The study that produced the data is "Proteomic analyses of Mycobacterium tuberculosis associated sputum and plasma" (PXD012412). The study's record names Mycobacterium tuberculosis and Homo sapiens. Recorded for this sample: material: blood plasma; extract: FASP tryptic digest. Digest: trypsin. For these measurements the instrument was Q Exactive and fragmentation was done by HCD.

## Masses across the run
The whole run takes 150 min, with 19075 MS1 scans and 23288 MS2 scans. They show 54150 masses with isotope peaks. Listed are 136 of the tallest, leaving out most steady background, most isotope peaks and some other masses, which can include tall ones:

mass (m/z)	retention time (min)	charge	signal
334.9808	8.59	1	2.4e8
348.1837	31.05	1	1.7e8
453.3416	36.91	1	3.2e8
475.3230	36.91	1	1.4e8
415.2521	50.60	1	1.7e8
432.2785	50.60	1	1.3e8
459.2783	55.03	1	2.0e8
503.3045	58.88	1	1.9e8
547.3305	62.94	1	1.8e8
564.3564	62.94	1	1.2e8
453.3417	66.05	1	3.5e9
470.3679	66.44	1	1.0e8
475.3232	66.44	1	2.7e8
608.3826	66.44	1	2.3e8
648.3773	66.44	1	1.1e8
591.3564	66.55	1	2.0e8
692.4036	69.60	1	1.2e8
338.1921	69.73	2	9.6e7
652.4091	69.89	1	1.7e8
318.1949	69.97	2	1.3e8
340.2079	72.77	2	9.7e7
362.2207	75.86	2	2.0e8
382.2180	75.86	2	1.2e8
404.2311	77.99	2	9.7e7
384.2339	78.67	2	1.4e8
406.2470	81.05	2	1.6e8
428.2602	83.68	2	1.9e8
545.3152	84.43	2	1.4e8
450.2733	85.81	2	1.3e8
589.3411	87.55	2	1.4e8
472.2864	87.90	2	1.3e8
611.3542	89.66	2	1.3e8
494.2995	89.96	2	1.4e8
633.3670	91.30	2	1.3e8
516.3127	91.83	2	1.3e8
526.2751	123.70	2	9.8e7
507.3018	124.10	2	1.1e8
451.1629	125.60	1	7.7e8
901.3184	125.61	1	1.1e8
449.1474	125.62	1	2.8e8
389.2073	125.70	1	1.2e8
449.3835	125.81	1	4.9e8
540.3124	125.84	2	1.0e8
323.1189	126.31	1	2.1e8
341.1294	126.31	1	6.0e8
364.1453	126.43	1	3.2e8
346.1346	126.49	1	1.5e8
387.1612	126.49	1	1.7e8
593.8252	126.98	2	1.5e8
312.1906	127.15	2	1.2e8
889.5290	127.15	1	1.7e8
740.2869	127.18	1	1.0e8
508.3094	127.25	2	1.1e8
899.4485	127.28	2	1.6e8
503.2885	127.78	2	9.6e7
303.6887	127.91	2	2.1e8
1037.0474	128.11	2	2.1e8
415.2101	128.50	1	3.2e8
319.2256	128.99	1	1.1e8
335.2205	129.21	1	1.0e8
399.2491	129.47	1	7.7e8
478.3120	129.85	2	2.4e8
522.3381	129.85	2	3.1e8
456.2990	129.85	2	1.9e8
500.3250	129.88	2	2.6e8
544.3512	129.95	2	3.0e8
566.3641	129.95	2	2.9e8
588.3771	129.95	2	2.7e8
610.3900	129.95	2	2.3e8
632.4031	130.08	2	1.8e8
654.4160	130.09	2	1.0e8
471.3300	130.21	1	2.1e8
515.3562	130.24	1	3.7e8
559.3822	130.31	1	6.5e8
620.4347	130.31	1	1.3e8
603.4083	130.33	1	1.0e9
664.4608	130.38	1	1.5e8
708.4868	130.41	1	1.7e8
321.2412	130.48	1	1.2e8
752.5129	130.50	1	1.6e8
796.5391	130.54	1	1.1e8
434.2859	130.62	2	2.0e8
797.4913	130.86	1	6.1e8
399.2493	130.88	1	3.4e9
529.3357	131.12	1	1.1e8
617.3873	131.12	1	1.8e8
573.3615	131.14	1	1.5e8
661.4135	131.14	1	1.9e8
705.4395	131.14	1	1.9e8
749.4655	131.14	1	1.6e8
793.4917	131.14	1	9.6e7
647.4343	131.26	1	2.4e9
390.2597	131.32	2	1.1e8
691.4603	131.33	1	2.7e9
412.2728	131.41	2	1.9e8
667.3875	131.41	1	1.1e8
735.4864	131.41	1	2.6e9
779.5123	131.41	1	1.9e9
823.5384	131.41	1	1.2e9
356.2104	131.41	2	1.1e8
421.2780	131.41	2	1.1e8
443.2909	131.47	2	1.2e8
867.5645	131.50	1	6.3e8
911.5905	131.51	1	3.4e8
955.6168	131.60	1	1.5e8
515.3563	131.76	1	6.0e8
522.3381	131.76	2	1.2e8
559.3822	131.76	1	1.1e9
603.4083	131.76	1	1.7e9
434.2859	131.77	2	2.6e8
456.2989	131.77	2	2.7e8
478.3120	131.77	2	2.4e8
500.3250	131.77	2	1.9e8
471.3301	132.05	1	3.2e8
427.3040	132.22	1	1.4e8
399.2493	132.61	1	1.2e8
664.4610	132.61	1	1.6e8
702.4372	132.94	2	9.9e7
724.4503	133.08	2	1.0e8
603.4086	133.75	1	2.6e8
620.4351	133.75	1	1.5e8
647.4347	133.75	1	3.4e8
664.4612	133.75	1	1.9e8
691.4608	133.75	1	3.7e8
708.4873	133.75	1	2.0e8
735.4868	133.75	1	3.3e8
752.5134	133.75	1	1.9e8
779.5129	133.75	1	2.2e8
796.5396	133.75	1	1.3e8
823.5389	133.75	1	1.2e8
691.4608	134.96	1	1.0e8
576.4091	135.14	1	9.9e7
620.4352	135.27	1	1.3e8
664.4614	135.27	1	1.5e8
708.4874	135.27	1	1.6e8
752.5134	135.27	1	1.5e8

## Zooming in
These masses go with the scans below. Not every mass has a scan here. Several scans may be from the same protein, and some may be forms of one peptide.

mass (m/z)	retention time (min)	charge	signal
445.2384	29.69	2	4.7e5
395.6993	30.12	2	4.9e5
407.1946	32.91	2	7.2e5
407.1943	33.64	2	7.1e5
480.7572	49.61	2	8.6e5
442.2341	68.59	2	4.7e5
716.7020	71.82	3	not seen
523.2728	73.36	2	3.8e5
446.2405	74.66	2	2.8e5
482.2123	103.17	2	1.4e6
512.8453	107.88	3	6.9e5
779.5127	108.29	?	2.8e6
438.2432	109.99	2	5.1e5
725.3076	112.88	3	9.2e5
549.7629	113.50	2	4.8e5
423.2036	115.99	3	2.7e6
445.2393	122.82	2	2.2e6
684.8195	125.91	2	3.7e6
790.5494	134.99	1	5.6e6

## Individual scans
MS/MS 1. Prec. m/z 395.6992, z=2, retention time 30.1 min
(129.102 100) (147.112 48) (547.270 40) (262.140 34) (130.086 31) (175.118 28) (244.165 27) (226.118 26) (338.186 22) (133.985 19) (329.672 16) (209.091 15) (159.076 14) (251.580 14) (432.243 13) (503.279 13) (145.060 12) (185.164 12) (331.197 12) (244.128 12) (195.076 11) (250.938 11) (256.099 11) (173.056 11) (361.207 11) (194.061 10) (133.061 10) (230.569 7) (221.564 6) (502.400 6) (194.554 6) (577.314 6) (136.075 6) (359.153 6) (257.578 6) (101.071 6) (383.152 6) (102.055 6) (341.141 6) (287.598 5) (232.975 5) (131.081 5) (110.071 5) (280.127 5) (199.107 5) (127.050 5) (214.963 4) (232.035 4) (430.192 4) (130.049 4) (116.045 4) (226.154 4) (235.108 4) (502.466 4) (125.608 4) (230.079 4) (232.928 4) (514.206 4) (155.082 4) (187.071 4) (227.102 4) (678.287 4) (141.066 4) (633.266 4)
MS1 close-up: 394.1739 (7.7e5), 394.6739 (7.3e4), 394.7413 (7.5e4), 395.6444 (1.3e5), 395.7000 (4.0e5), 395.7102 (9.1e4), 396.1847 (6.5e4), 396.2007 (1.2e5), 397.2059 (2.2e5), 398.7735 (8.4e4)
Peptide candidates:
1. DKDAVDK, probability 0.99
Protein: Protein S100-P (S100P, P25815)
Annotation: 129.102 -> y1-18 | 130.086 -> y1-17 | 147.112 -> y1 | 226.118 -> b2-18 | 227.102 -> b2-17 | 244.128 -> b2 | 262.140 -> y2 | 329.672 -> y6-17^2 | 338.186 -> y6^2 | 341.141 -> b3-18 | 359.153 -> b3 | 361.207 -> y3 | 430.192 -> b4 | 432.243 -> y4 | 547.270 -> y5

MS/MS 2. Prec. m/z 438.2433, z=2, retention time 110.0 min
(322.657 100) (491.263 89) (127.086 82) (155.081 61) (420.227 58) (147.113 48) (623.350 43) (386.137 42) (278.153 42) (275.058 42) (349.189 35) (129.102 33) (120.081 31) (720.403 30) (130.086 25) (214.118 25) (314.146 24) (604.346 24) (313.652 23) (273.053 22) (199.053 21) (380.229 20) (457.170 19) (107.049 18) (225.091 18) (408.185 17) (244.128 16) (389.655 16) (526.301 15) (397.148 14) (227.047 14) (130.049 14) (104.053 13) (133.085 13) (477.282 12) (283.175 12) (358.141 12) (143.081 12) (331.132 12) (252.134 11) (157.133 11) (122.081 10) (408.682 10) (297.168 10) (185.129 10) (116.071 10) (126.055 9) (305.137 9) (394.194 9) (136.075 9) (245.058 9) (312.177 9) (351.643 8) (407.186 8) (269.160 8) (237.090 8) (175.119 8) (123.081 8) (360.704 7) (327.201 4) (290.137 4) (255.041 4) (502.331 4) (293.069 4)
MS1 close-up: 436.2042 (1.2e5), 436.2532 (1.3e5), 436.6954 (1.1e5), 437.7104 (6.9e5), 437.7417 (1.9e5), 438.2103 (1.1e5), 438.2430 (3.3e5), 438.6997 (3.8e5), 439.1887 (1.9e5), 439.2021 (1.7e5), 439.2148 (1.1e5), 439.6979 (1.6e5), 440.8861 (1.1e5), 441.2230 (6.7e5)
Peptide candidates:
1. GNVLAAMAK isolated at M+1, probability 0.95
Protein: Helicase (helZ, A0AAD2IUA5, Mycobacterium tuberculosis)
Annotation: 104.053 -> imm(M) | 129.102 -> y1-18 | 130.086 -> y1-17 | 147.113 -> y1 | 327.201 -> internal NVL | 349.189 -> y3 | 420.227 -> y4 | 491.263 -> y5 | 526.301 -> b6 | 604.346 -> y6

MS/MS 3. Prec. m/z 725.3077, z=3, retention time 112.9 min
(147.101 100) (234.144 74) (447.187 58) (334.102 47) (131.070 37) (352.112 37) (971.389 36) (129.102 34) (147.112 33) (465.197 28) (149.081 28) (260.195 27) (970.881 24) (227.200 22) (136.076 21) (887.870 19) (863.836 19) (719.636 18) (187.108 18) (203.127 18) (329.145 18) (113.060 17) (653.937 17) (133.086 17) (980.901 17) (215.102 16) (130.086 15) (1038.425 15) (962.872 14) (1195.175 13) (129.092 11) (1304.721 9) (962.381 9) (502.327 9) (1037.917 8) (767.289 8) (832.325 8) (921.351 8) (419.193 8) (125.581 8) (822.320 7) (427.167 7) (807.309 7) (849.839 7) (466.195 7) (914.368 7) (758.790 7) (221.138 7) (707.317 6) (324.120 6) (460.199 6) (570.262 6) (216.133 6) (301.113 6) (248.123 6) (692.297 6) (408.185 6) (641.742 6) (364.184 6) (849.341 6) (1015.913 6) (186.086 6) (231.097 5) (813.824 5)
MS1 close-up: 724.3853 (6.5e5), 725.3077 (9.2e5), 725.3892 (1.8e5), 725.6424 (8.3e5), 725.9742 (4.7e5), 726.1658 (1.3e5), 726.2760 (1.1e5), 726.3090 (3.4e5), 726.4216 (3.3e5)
Peptide candidates:
1. VDNALQSGNSQESVTEQDSK with a calcium ion in place of two protons (+37.947 Da); the site is not settled, probability 0.40
2. another sequence or form, probability 0.60
Protein: Immunoglobulin kappa light chain (P0DOX7) (or a close relative), if the peptide is right
Annotation: 129.102 -> y1-18 | 130.086 -> y1-17 | 147.112 -> y1 | 187.108 -> a2 | 215.102 -> b2 | 216.133 -> y2-18 | 234.144 -> y2 | 301.113 -> internal DNA | 329.145 -> b3 | 460.199 -> y4-17 | 719.636 -> parent-17^3 | 758.790 -> y14-17^2 | 822.320 -> y15-18^2 | 887.870 -> y16^2 | 1037.917 -> y19^2 | 1038.425 -> y19^2+i

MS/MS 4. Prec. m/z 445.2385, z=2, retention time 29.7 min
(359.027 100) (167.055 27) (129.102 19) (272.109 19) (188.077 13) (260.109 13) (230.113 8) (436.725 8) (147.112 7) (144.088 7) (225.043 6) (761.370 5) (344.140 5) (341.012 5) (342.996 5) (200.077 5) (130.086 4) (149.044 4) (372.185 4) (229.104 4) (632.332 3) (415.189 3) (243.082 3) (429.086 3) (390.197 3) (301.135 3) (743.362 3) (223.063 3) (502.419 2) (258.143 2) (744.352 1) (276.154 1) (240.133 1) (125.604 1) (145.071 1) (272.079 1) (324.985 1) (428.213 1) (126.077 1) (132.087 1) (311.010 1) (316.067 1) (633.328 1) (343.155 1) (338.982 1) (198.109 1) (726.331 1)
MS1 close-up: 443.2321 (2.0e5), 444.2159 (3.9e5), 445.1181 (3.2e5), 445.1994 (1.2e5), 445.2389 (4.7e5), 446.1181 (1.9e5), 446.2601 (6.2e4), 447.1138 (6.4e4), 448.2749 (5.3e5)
Peptide candidates:
1. KENKNEK, probability 0.90
Protein: Protein S100-A9 (S100A9, P06702)
Annotation: 129.102 -> y1-18 | 130.086 -> y1-17 | 147.112 -> y1 | 240.133 -> b2-18 | 258.143 -> b2 | 276.154 -> y2 | 372.185 -> b3 | 390.197 -> y3 | 436.725 -> parent-17^2 | 632.332 -> y5 | 726.331 -> b6-17 | 743.362 -> b6 | 744.352 -> y6-17 | 761.370 -> y6

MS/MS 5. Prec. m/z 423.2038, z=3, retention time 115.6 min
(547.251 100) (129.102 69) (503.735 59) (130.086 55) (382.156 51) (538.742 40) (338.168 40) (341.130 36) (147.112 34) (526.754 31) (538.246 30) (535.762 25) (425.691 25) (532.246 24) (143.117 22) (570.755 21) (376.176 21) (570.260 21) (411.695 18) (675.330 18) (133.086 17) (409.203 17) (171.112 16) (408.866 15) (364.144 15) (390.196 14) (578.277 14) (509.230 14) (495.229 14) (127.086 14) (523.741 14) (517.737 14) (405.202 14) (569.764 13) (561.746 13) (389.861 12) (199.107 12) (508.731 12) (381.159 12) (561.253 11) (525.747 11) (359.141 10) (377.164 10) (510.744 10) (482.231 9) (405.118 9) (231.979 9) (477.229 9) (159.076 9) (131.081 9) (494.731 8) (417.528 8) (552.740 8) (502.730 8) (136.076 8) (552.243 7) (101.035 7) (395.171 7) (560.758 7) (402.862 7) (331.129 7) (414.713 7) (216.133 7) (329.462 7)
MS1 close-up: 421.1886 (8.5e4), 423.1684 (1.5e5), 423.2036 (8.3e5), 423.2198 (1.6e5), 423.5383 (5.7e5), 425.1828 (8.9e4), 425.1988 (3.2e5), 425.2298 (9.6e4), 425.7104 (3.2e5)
Peptide candidates: unidentified

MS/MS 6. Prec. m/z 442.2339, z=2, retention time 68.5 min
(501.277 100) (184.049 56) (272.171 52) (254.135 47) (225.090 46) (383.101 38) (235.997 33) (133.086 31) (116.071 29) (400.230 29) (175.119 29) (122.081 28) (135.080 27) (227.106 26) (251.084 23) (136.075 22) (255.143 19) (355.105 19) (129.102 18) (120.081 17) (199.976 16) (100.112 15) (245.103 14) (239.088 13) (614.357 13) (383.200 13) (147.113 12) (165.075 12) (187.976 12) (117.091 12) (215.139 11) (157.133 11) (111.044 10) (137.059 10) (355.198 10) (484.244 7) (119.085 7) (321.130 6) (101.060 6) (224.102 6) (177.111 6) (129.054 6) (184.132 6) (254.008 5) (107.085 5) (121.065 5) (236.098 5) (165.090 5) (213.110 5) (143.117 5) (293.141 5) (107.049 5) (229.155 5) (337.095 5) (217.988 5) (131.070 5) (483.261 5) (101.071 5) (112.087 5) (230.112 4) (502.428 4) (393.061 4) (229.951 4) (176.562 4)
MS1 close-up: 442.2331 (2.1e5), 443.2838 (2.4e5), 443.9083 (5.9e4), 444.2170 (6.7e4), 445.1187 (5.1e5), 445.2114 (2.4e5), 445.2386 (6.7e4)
Peptide candidates: not identified

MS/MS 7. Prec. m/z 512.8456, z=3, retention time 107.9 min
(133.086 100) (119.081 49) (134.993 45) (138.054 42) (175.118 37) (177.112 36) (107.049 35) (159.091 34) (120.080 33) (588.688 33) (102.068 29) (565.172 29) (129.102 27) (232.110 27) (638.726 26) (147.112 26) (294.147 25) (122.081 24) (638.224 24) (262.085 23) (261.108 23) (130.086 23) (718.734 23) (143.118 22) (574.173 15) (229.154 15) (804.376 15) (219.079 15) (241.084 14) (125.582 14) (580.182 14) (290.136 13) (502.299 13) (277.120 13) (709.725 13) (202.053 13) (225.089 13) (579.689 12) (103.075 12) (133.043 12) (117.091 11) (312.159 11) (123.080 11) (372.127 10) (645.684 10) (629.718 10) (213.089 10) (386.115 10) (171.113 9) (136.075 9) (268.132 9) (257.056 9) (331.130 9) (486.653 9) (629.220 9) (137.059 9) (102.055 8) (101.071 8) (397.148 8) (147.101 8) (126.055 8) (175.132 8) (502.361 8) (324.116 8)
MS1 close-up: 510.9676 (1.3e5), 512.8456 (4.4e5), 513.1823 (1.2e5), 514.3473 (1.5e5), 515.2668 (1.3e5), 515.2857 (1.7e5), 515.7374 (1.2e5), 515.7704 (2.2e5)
Peptide candidates:
1. TC[Carbamidomethyl]VADESAENC[Carbamidomethyl]DK with a potassium ion in place of a proton (+37.956 Da) (unlocalised), probability 0.30
2. another sequence or form, probability 0.70
Protein: Albumin (ALB, P02768), if the peptide is right
Annotation: 102.055 -> imm(E) | 129.102 -> y1-18 | 130.086 -> y1-17 | 133.043 -> imm(C(cam)) | 147.112 -> y1 | 262.085 -> b2 | 486.653 -> y8-18^2 | 574.173 -> y4 | 579.689 -> y10-18^2 | 580.182 -> y10-17^2 | 588.688 -> y10^2 | 629.220 -> y11-18^2 | 629.718 -> y11-17^2 | 638.224 -> y11^2 | 638.726 -> y11^2+i | 709.725 -> y12-17^2

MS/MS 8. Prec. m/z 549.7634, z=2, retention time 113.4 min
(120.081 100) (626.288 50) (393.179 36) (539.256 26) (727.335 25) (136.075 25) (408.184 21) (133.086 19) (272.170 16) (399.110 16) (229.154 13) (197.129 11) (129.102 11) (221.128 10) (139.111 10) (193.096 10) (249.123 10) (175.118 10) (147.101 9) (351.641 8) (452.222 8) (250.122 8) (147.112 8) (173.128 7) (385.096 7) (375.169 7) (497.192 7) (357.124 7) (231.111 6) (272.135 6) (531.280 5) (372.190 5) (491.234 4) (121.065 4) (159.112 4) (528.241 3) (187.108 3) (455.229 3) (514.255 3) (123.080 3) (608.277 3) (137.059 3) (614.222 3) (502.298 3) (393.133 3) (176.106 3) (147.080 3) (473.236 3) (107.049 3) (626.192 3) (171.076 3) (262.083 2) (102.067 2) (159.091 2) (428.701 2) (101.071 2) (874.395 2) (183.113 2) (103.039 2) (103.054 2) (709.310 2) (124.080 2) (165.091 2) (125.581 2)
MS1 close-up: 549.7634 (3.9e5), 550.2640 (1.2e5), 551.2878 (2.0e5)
Peptide candidates:
1. [Gln->pyro-Glu]-QIFTSSYNR, probability 0.99
Protein: Scavenger receptor cysteine-rich domain-containing protein DMBT1 (DMBT1, Q9UGM3)
Annotation: 101.071 -> imm(Q) | 120.081 -> imm(F) | 136.075 -> imm(Y) | 175.118 -> y1 | 197.129 -> a2 | 221.128 -> internal FT-28 | 231.111 -> internal FT-18 | 249.123 -> internal FT | 272.135 -> y2-17 | 372.190 -> b3 | 428.701 -> y7-18^2 | 452.222 -> y3 | 455.229 -> b4-18 | 473.236 -> b4 | 539.256 -> y4 | 608.277 -> y5-18 | 626.288 -> y5 | 727.335 -> y6 | 874.395 -> y7

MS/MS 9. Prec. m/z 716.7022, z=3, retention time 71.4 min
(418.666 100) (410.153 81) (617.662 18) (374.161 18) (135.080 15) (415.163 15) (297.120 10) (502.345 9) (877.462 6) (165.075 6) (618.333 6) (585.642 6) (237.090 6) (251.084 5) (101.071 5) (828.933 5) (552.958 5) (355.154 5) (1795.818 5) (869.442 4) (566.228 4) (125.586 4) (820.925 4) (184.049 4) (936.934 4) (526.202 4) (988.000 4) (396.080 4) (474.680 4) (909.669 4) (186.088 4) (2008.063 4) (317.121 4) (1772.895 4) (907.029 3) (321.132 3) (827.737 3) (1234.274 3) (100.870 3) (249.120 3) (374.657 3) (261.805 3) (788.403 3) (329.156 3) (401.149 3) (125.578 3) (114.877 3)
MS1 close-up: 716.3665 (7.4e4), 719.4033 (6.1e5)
Peptide candidates:
1. M[Oxidation]EEVEAMLLPETLKRWR isolated at M+1, probability 0.30
2. MEEVEAM[Oxidation]LLPETLKRWR isolated at M+1, probability 0.15
3. another sequence or form, probability 0.55
Protein: Alpha-1-antichymotrypsin (SERPINA3, P01011), if the peptide is right
Annotation (first sequence): none made

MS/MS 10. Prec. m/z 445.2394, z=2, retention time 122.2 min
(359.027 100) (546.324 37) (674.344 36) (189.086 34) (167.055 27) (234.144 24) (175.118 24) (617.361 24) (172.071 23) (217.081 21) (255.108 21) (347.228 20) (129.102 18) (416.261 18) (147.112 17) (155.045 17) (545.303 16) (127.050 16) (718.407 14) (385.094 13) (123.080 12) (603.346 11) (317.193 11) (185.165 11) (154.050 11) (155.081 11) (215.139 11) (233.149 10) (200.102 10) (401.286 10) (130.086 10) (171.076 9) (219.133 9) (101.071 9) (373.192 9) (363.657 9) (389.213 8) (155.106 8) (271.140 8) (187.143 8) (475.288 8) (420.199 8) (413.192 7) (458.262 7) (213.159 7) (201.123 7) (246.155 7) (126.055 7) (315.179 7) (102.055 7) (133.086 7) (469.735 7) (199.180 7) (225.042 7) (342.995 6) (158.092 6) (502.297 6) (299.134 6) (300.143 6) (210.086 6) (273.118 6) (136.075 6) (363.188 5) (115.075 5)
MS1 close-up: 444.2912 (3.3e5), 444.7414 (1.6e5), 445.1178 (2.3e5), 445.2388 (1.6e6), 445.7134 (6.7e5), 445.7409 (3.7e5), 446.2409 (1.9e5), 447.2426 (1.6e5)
Peptide candidates:
1. GNTAAQLSK, probability 0.99
Protein: Leukocyte elastase inhibitor (SERPINB1, P30740)
Annotation: 101.071 -> imm(Q) | 129.102 -> y1-18 | 130.086 -> y1-17 | 147.112 -> y1 | 155.045 -> b2-17 | 172.071 -> b2 | 234.144 -> y2 | 255.108 -> b3-18 | 271.140 -> internal AAQ | 273.118 -> b3 | 347.228 -> y3 | 458.262 -> y4-17 | 475.288 -> y4 | 546.324 -> y5 | 617.361 -> y6 | 718.407 -> y7

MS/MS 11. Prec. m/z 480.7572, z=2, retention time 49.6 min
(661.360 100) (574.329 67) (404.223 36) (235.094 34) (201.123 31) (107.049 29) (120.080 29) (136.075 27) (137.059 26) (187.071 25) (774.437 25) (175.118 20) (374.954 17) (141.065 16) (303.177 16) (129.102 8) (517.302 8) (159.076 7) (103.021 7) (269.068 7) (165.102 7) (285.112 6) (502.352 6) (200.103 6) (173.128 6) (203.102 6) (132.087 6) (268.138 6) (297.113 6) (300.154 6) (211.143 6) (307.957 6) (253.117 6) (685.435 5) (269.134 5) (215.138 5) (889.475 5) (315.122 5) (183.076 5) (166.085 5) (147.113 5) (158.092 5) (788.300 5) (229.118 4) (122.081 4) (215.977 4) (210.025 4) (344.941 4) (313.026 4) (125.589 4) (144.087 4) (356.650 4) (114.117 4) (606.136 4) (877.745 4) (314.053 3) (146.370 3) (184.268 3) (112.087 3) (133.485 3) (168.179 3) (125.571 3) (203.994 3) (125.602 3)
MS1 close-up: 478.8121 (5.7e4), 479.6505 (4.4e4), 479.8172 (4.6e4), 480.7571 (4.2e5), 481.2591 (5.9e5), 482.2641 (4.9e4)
Peptide candidates:
1. ADLSGITGAR, probability 0.99
Protein: Alpha-1-antichymotrypsin (SERPINA3, P01011)
Annotation: 112.087 -> imm(R-17) | 158.092 -> y1-17 | 159.076 -> a2 | 173.128 -> internal LS-28 | 175.118 -> y1 | 187.071 -> b2 | 201.123 -> internal LS | 215.138 -> internal IT | 229.118 -> internal DL | 300.154 -> b3 | 303.177 -> y3 | 404.223 -> y4 | 517.302 -> y5 | 574.329 -> y6 | 661.360 -> y7 | 774.437 -> y8 | 889.475 -> y9

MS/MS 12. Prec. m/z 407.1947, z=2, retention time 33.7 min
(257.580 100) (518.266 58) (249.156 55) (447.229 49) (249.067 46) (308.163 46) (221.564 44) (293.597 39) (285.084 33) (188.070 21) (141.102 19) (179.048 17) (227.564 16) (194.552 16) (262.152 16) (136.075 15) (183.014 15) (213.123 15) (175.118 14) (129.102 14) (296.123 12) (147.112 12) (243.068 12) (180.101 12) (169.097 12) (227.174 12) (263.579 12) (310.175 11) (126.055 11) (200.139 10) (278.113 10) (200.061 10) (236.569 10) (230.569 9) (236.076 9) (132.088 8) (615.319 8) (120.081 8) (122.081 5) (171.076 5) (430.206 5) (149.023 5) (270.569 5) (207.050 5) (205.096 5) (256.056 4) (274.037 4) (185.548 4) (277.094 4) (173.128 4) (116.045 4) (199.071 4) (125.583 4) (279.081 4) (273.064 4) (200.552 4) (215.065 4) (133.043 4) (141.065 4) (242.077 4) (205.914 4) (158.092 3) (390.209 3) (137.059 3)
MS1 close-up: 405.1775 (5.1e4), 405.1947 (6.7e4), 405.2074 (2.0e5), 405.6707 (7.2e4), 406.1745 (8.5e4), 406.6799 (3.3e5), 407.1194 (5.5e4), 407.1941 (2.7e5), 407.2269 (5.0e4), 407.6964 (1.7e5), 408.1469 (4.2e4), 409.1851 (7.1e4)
Peptide candidates:
1. [Gln->pyro-Glu]-QSPQSGAR, probability 0.95
Protein: V-set and transmembrane domain-containing protein 2A (VSTM2A, Q8TAG5)
Annotation: 158.092 -> y1-17 | 171.076 -> a2 | 175.118 -> y1 | 199.071 -> b2 | 278.113 -> b3-18 | 296.123 -> b3 | 308.163 -> y6^2 | 390.209 -> y4 | 518.266 -> y5 | 615.319 -> y6

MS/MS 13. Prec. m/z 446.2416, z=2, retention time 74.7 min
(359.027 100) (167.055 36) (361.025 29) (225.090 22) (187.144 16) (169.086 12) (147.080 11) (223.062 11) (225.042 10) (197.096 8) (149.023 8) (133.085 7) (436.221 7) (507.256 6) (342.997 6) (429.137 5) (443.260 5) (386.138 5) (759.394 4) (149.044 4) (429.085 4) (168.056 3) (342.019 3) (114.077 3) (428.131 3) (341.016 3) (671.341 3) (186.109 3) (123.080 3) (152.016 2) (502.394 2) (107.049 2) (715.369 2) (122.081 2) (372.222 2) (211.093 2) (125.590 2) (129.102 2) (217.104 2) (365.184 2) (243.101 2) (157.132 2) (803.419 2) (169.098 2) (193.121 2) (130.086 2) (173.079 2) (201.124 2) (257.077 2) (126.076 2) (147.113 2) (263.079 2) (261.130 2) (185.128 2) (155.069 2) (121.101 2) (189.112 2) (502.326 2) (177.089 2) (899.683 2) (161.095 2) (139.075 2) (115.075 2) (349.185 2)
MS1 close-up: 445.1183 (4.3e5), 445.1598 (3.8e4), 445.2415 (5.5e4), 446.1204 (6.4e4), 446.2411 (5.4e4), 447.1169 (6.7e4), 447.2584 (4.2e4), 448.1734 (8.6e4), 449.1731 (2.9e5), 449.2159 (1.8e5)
Peptide candidates:
1. GNVLAAM[Oxidation]AK isolated at M+1, probability 0.65
2. another sequence or form, probability 0.35
Protein: Helicase (helZ, A0AAD2IUA5, Mycobacterium tuberculosis), if the peptide is right
Annotation: 129.102 -> y1-18 | 130.086 -> y1-17 | 147.113 -> y1 | 201.124 -> y2-17 | 365.184 -> y3 | 372.222 -> y4-64 | 436.221 -> y4 | 443.260 -> y5-64 | 507.256 -> y5

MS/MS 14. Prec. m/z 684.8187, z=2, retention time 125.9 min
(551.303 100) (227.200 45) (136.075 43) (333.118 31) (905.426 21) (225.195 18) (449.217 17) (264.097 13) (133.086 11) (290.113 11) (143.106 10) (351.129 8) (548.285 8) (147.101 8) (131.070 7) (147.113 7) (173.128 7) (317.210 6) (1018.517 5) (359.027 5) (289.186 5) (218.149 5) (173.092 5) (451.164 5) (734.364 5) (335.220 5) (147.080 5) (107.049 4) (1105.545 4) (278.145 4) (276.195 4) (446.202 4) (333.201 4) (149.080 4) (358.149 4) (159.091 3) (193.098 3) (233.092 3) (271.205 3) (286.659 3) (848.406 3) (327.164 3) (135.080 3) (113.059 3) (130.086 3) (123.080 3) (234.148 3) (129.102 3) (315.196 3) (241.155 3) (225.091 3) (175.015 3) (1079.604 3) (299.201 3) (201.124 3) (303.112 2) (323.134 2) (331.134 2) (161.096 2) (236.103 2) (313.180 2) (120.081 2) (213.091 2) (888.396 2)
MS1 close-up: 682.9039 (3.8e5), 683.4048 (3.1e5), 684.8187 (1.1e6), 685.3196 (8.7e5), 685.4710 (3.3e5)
Peptide candidates:
1. [Carbamyl]-GYSLGNWVC[Carbamidomethyl]AAK, probability 0.85
2. another sequence or form, probability 0.15
Protein: Lysozyme C (LYZ, P00698, Gallus gallus), a common contaminant
Annotation: 129.102 -> y1-18 | 130.086 -> y1-17 | 136.075 -> imm(Y) | 147.113 -> y1 | 159.091 -> imm(W) | 201.124 -> y2-17 | 218.149 -> y2 | 236.103 -> a2 | 264.097 -> b2 | 289.186 -> y3 | 303.112 -> internal C[Carbamidomethyl]AA | 323.134 -> a3 | 333.118 -> b3-18 | 351.129 -> b3 | 358.149 -> internal GNW | 446.202 -> b4-18 | 449.217 -> y4 | 548.285 -> y5 | 734.364 -> y6 | 848.406 -> y7 | 888.396 -> y8-17 | 905.426 -> y8 | 1018.517 -> y9 | 1105.545 -> y10

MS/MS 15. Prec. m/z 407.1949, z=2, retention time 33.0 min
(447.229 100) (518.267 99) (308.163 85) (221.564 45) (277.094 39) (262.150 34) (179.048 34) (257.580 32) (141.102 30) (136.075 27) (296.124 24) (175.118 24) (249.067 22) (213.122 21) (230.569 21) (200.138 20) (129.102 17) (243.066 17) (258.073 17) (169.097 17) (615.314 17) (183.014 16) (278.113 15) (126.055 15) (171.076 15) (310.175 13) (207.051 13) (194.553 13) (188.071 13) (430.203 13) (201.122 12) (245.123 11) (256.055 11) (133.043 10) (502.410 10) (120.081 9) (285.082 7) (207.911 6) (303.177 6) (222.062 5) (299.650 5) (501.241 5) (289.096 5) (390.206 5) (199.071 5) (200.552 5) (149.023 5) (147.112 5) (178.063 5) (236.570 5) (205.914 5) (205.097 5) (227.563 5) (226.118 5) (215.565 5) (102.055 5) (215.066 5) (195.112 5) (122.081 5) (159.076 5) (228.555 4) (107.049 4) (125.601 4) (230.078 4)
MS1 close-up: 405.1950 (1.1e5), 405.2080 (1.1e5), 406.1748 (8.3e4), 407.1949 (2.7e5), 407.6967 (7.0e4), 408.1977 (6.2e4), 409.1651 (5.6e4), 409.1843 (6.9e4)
Same precursor as scan 12. The peaks in common include scan 12's b2, b3, y1, y4, y5, y6 and y6^2.
Peptide candidates:
1. [Gln->pyro-Glu]-QSPQSGAR, probability 0.99
Protein: V-set and transmembrane domain-containing protein 2A (VSTM2A, Q8TAG5)
Annotation: 171.076 -> a2 | 175.118 -> y1 | 199.071 -> b2 | 278.113 -> b3-18 | 296.124 -> b3 | 299.650 -> y6-17^2 | 303.177 -> y3 | 308.163 -> y6^2 | 390.206 -> y4 | 501.241 -> y5-17 | 518.267 -> y5 | 615.314 -> y6

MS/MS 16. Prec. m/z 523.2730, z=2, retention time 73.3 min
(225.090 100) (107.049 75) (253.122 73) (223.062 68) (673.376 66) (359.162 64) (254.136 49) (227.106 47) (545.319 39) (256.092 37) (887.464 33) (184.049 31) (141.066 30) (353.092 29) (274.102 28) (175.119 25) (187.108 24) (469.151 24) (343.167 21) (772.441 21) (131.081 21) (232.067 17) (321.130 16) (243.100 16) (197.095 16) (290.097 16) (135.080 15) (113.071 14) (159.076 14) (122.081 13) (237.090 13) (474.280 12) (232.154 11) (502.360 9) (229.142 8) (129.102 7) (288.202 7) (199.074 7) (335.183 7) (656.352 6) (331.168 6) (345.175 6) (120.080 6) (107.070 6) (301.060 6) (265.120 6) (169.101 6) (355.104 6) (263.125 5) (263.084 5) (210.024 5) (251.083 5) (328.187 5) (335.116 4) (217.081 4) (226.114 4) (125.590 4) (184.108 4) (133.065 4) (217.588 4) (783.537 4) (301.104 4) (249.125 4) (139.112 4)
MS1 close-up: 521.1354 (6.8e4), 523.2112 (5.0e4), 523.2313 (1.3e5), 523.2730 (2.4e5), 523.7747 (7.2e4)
Peptide candidates:
1. GTDVQAWIR, probability 0.99
Protein: Lysozyme C (LYZ, P00698, Gallus gallus), a common contaminant
Annotation: 131.081 -> a2 | 141.066 -> b2-18 | 159.076 -> b2 | 175.119 -> y1 | 256.092 -> b3-18 | 274.102 -> b3 | 288.202 -> y2 | 474.280 -> y3 | 545.319 -> y4 | 656.352 -> y5-17 | 673.376 -> y5 | 772.441 -> y6 | 887.464 -> y7

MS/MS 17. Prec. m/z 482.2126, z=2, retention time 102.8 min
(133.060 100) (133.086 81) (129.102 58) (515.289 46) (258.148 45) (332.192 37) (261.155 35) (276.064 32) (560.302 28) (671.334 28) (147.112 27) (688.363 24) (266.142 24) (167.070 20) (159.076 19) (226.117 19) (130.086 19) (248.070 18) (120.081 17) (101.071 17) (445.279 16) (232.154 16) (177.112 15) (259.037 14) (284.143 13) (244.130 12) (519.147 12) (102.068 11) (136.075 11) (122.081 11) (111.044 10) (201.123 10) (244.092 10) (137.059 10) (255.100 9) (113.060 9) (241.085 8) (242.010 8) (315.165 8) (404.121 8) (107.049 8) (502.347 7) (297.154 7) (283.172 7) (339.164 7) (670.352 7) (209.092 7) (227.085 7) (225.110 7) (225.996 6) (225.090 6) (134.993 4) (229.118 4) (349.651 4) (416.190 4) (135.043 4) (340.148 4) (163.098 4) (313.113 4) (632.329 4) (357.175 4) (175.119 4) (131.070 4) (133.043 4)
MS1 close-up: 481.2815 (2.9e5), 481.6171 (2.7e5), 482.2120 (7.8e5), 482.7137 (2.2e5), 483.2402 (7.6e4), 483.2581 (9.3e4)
Peptide candidates:
1. DC[Carbamidomethyl]QDIANK, probability 0.99
Protein: Fibrinogen gamma chain (FGG, P02679)
Annotation: 101.071 -> imm(Q) | 129.102 -> y1-18 | 130.086 -> y1-17 | 133.043 -> imm(C(cam)) | 147.112 -> y1 | 244.130 -> y2-17 | 248.070 -> a2 | 261.155 -> y2 | 276.064 -> b2 | 315.165 -> y3-17 | 332.192 -> y3 | 357.175 -> internal QDI | 404.121 -> b3 | 416.190 -> y7-17^2 | 445.279 -> y4 | 519.147 -> b4 | 560.302 -> y5 | 670.352 -> y6-18 | 671.334 -> y6-17 | 688.363 -> y6

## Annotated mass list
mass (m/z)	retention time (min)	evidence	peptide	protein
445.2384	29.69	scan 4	KENKNEK	S100A9
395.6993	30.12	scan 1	DKDAVDK	S100P
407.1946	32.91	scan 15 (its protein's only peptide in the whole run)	[Gln->pyro-Glu]-QSPQSGAR	VSTM2A (rests on one peptide)
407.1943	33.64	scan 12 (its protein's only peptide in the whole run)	[Gln->pyro-Glu]-QSPQSGAR	VSTM2A (rests on one peptide)
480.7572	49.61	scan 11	ADLSGITGAR	SERPINA3
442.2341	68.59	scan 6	unknown	-
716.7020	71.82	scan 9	M[Oxidation]EEVEAMLLPETLKRWR isolated at M+1 (only a guess)	SERPINA3, if the peptide is right
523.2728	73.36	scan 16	GTDVQAWIR	LYZ of Gallus gallus, a contaminant
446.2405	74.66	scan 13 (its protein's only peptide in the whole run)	GNVLAAM[Oxidation]AK isolated at M+1 (uncertain)	helZ, if the peptide is right (rests on one peptide)
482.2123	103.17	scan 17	DC[Carbamidomethyl]QDIANK	FGG
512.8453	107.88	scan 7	TC[Carbamidomethyl]VADESAENC[Carbamidomethyl]DK + a potassium ion in place of a proton (+37.956 Da) (site open) (only a guess)	ALB, if the peptide is right
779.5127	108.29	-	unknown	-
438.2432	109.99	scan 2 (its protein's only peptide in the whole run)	GNVLAAMAK isolated at M+1	helZ (rests on one peptide)
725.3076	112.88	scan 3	VDNALQSGNSQESVTEQDSK, carrying a calcium ion in place of two protons (+37.947 Da) at an undetermined site (only a guess)	Immunoglobulin kappa light chain (P0DOX7) (or a close relative), if the peptide is right
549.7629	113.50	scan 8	[Gln->pyro-Glu]-QIFTSSYNR	DMBT1
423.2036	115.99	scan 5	unknown	-
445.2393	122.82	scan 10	GNTAAQLSK	SERPINB1
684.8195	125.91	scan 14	[Carbamyl]-GYSLGNWVC[Carbamidomethyl]AAK	LYZ of Gallus gallus, a contaminant
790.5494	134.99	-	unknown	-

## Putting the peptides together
- Scans 14 and 16: 2 peptides of Lysozyme C (LYZ, P00698, Gallus gallus), a common contaminant. These scans cover residues 40-51 and 135-143 of its 147 residues.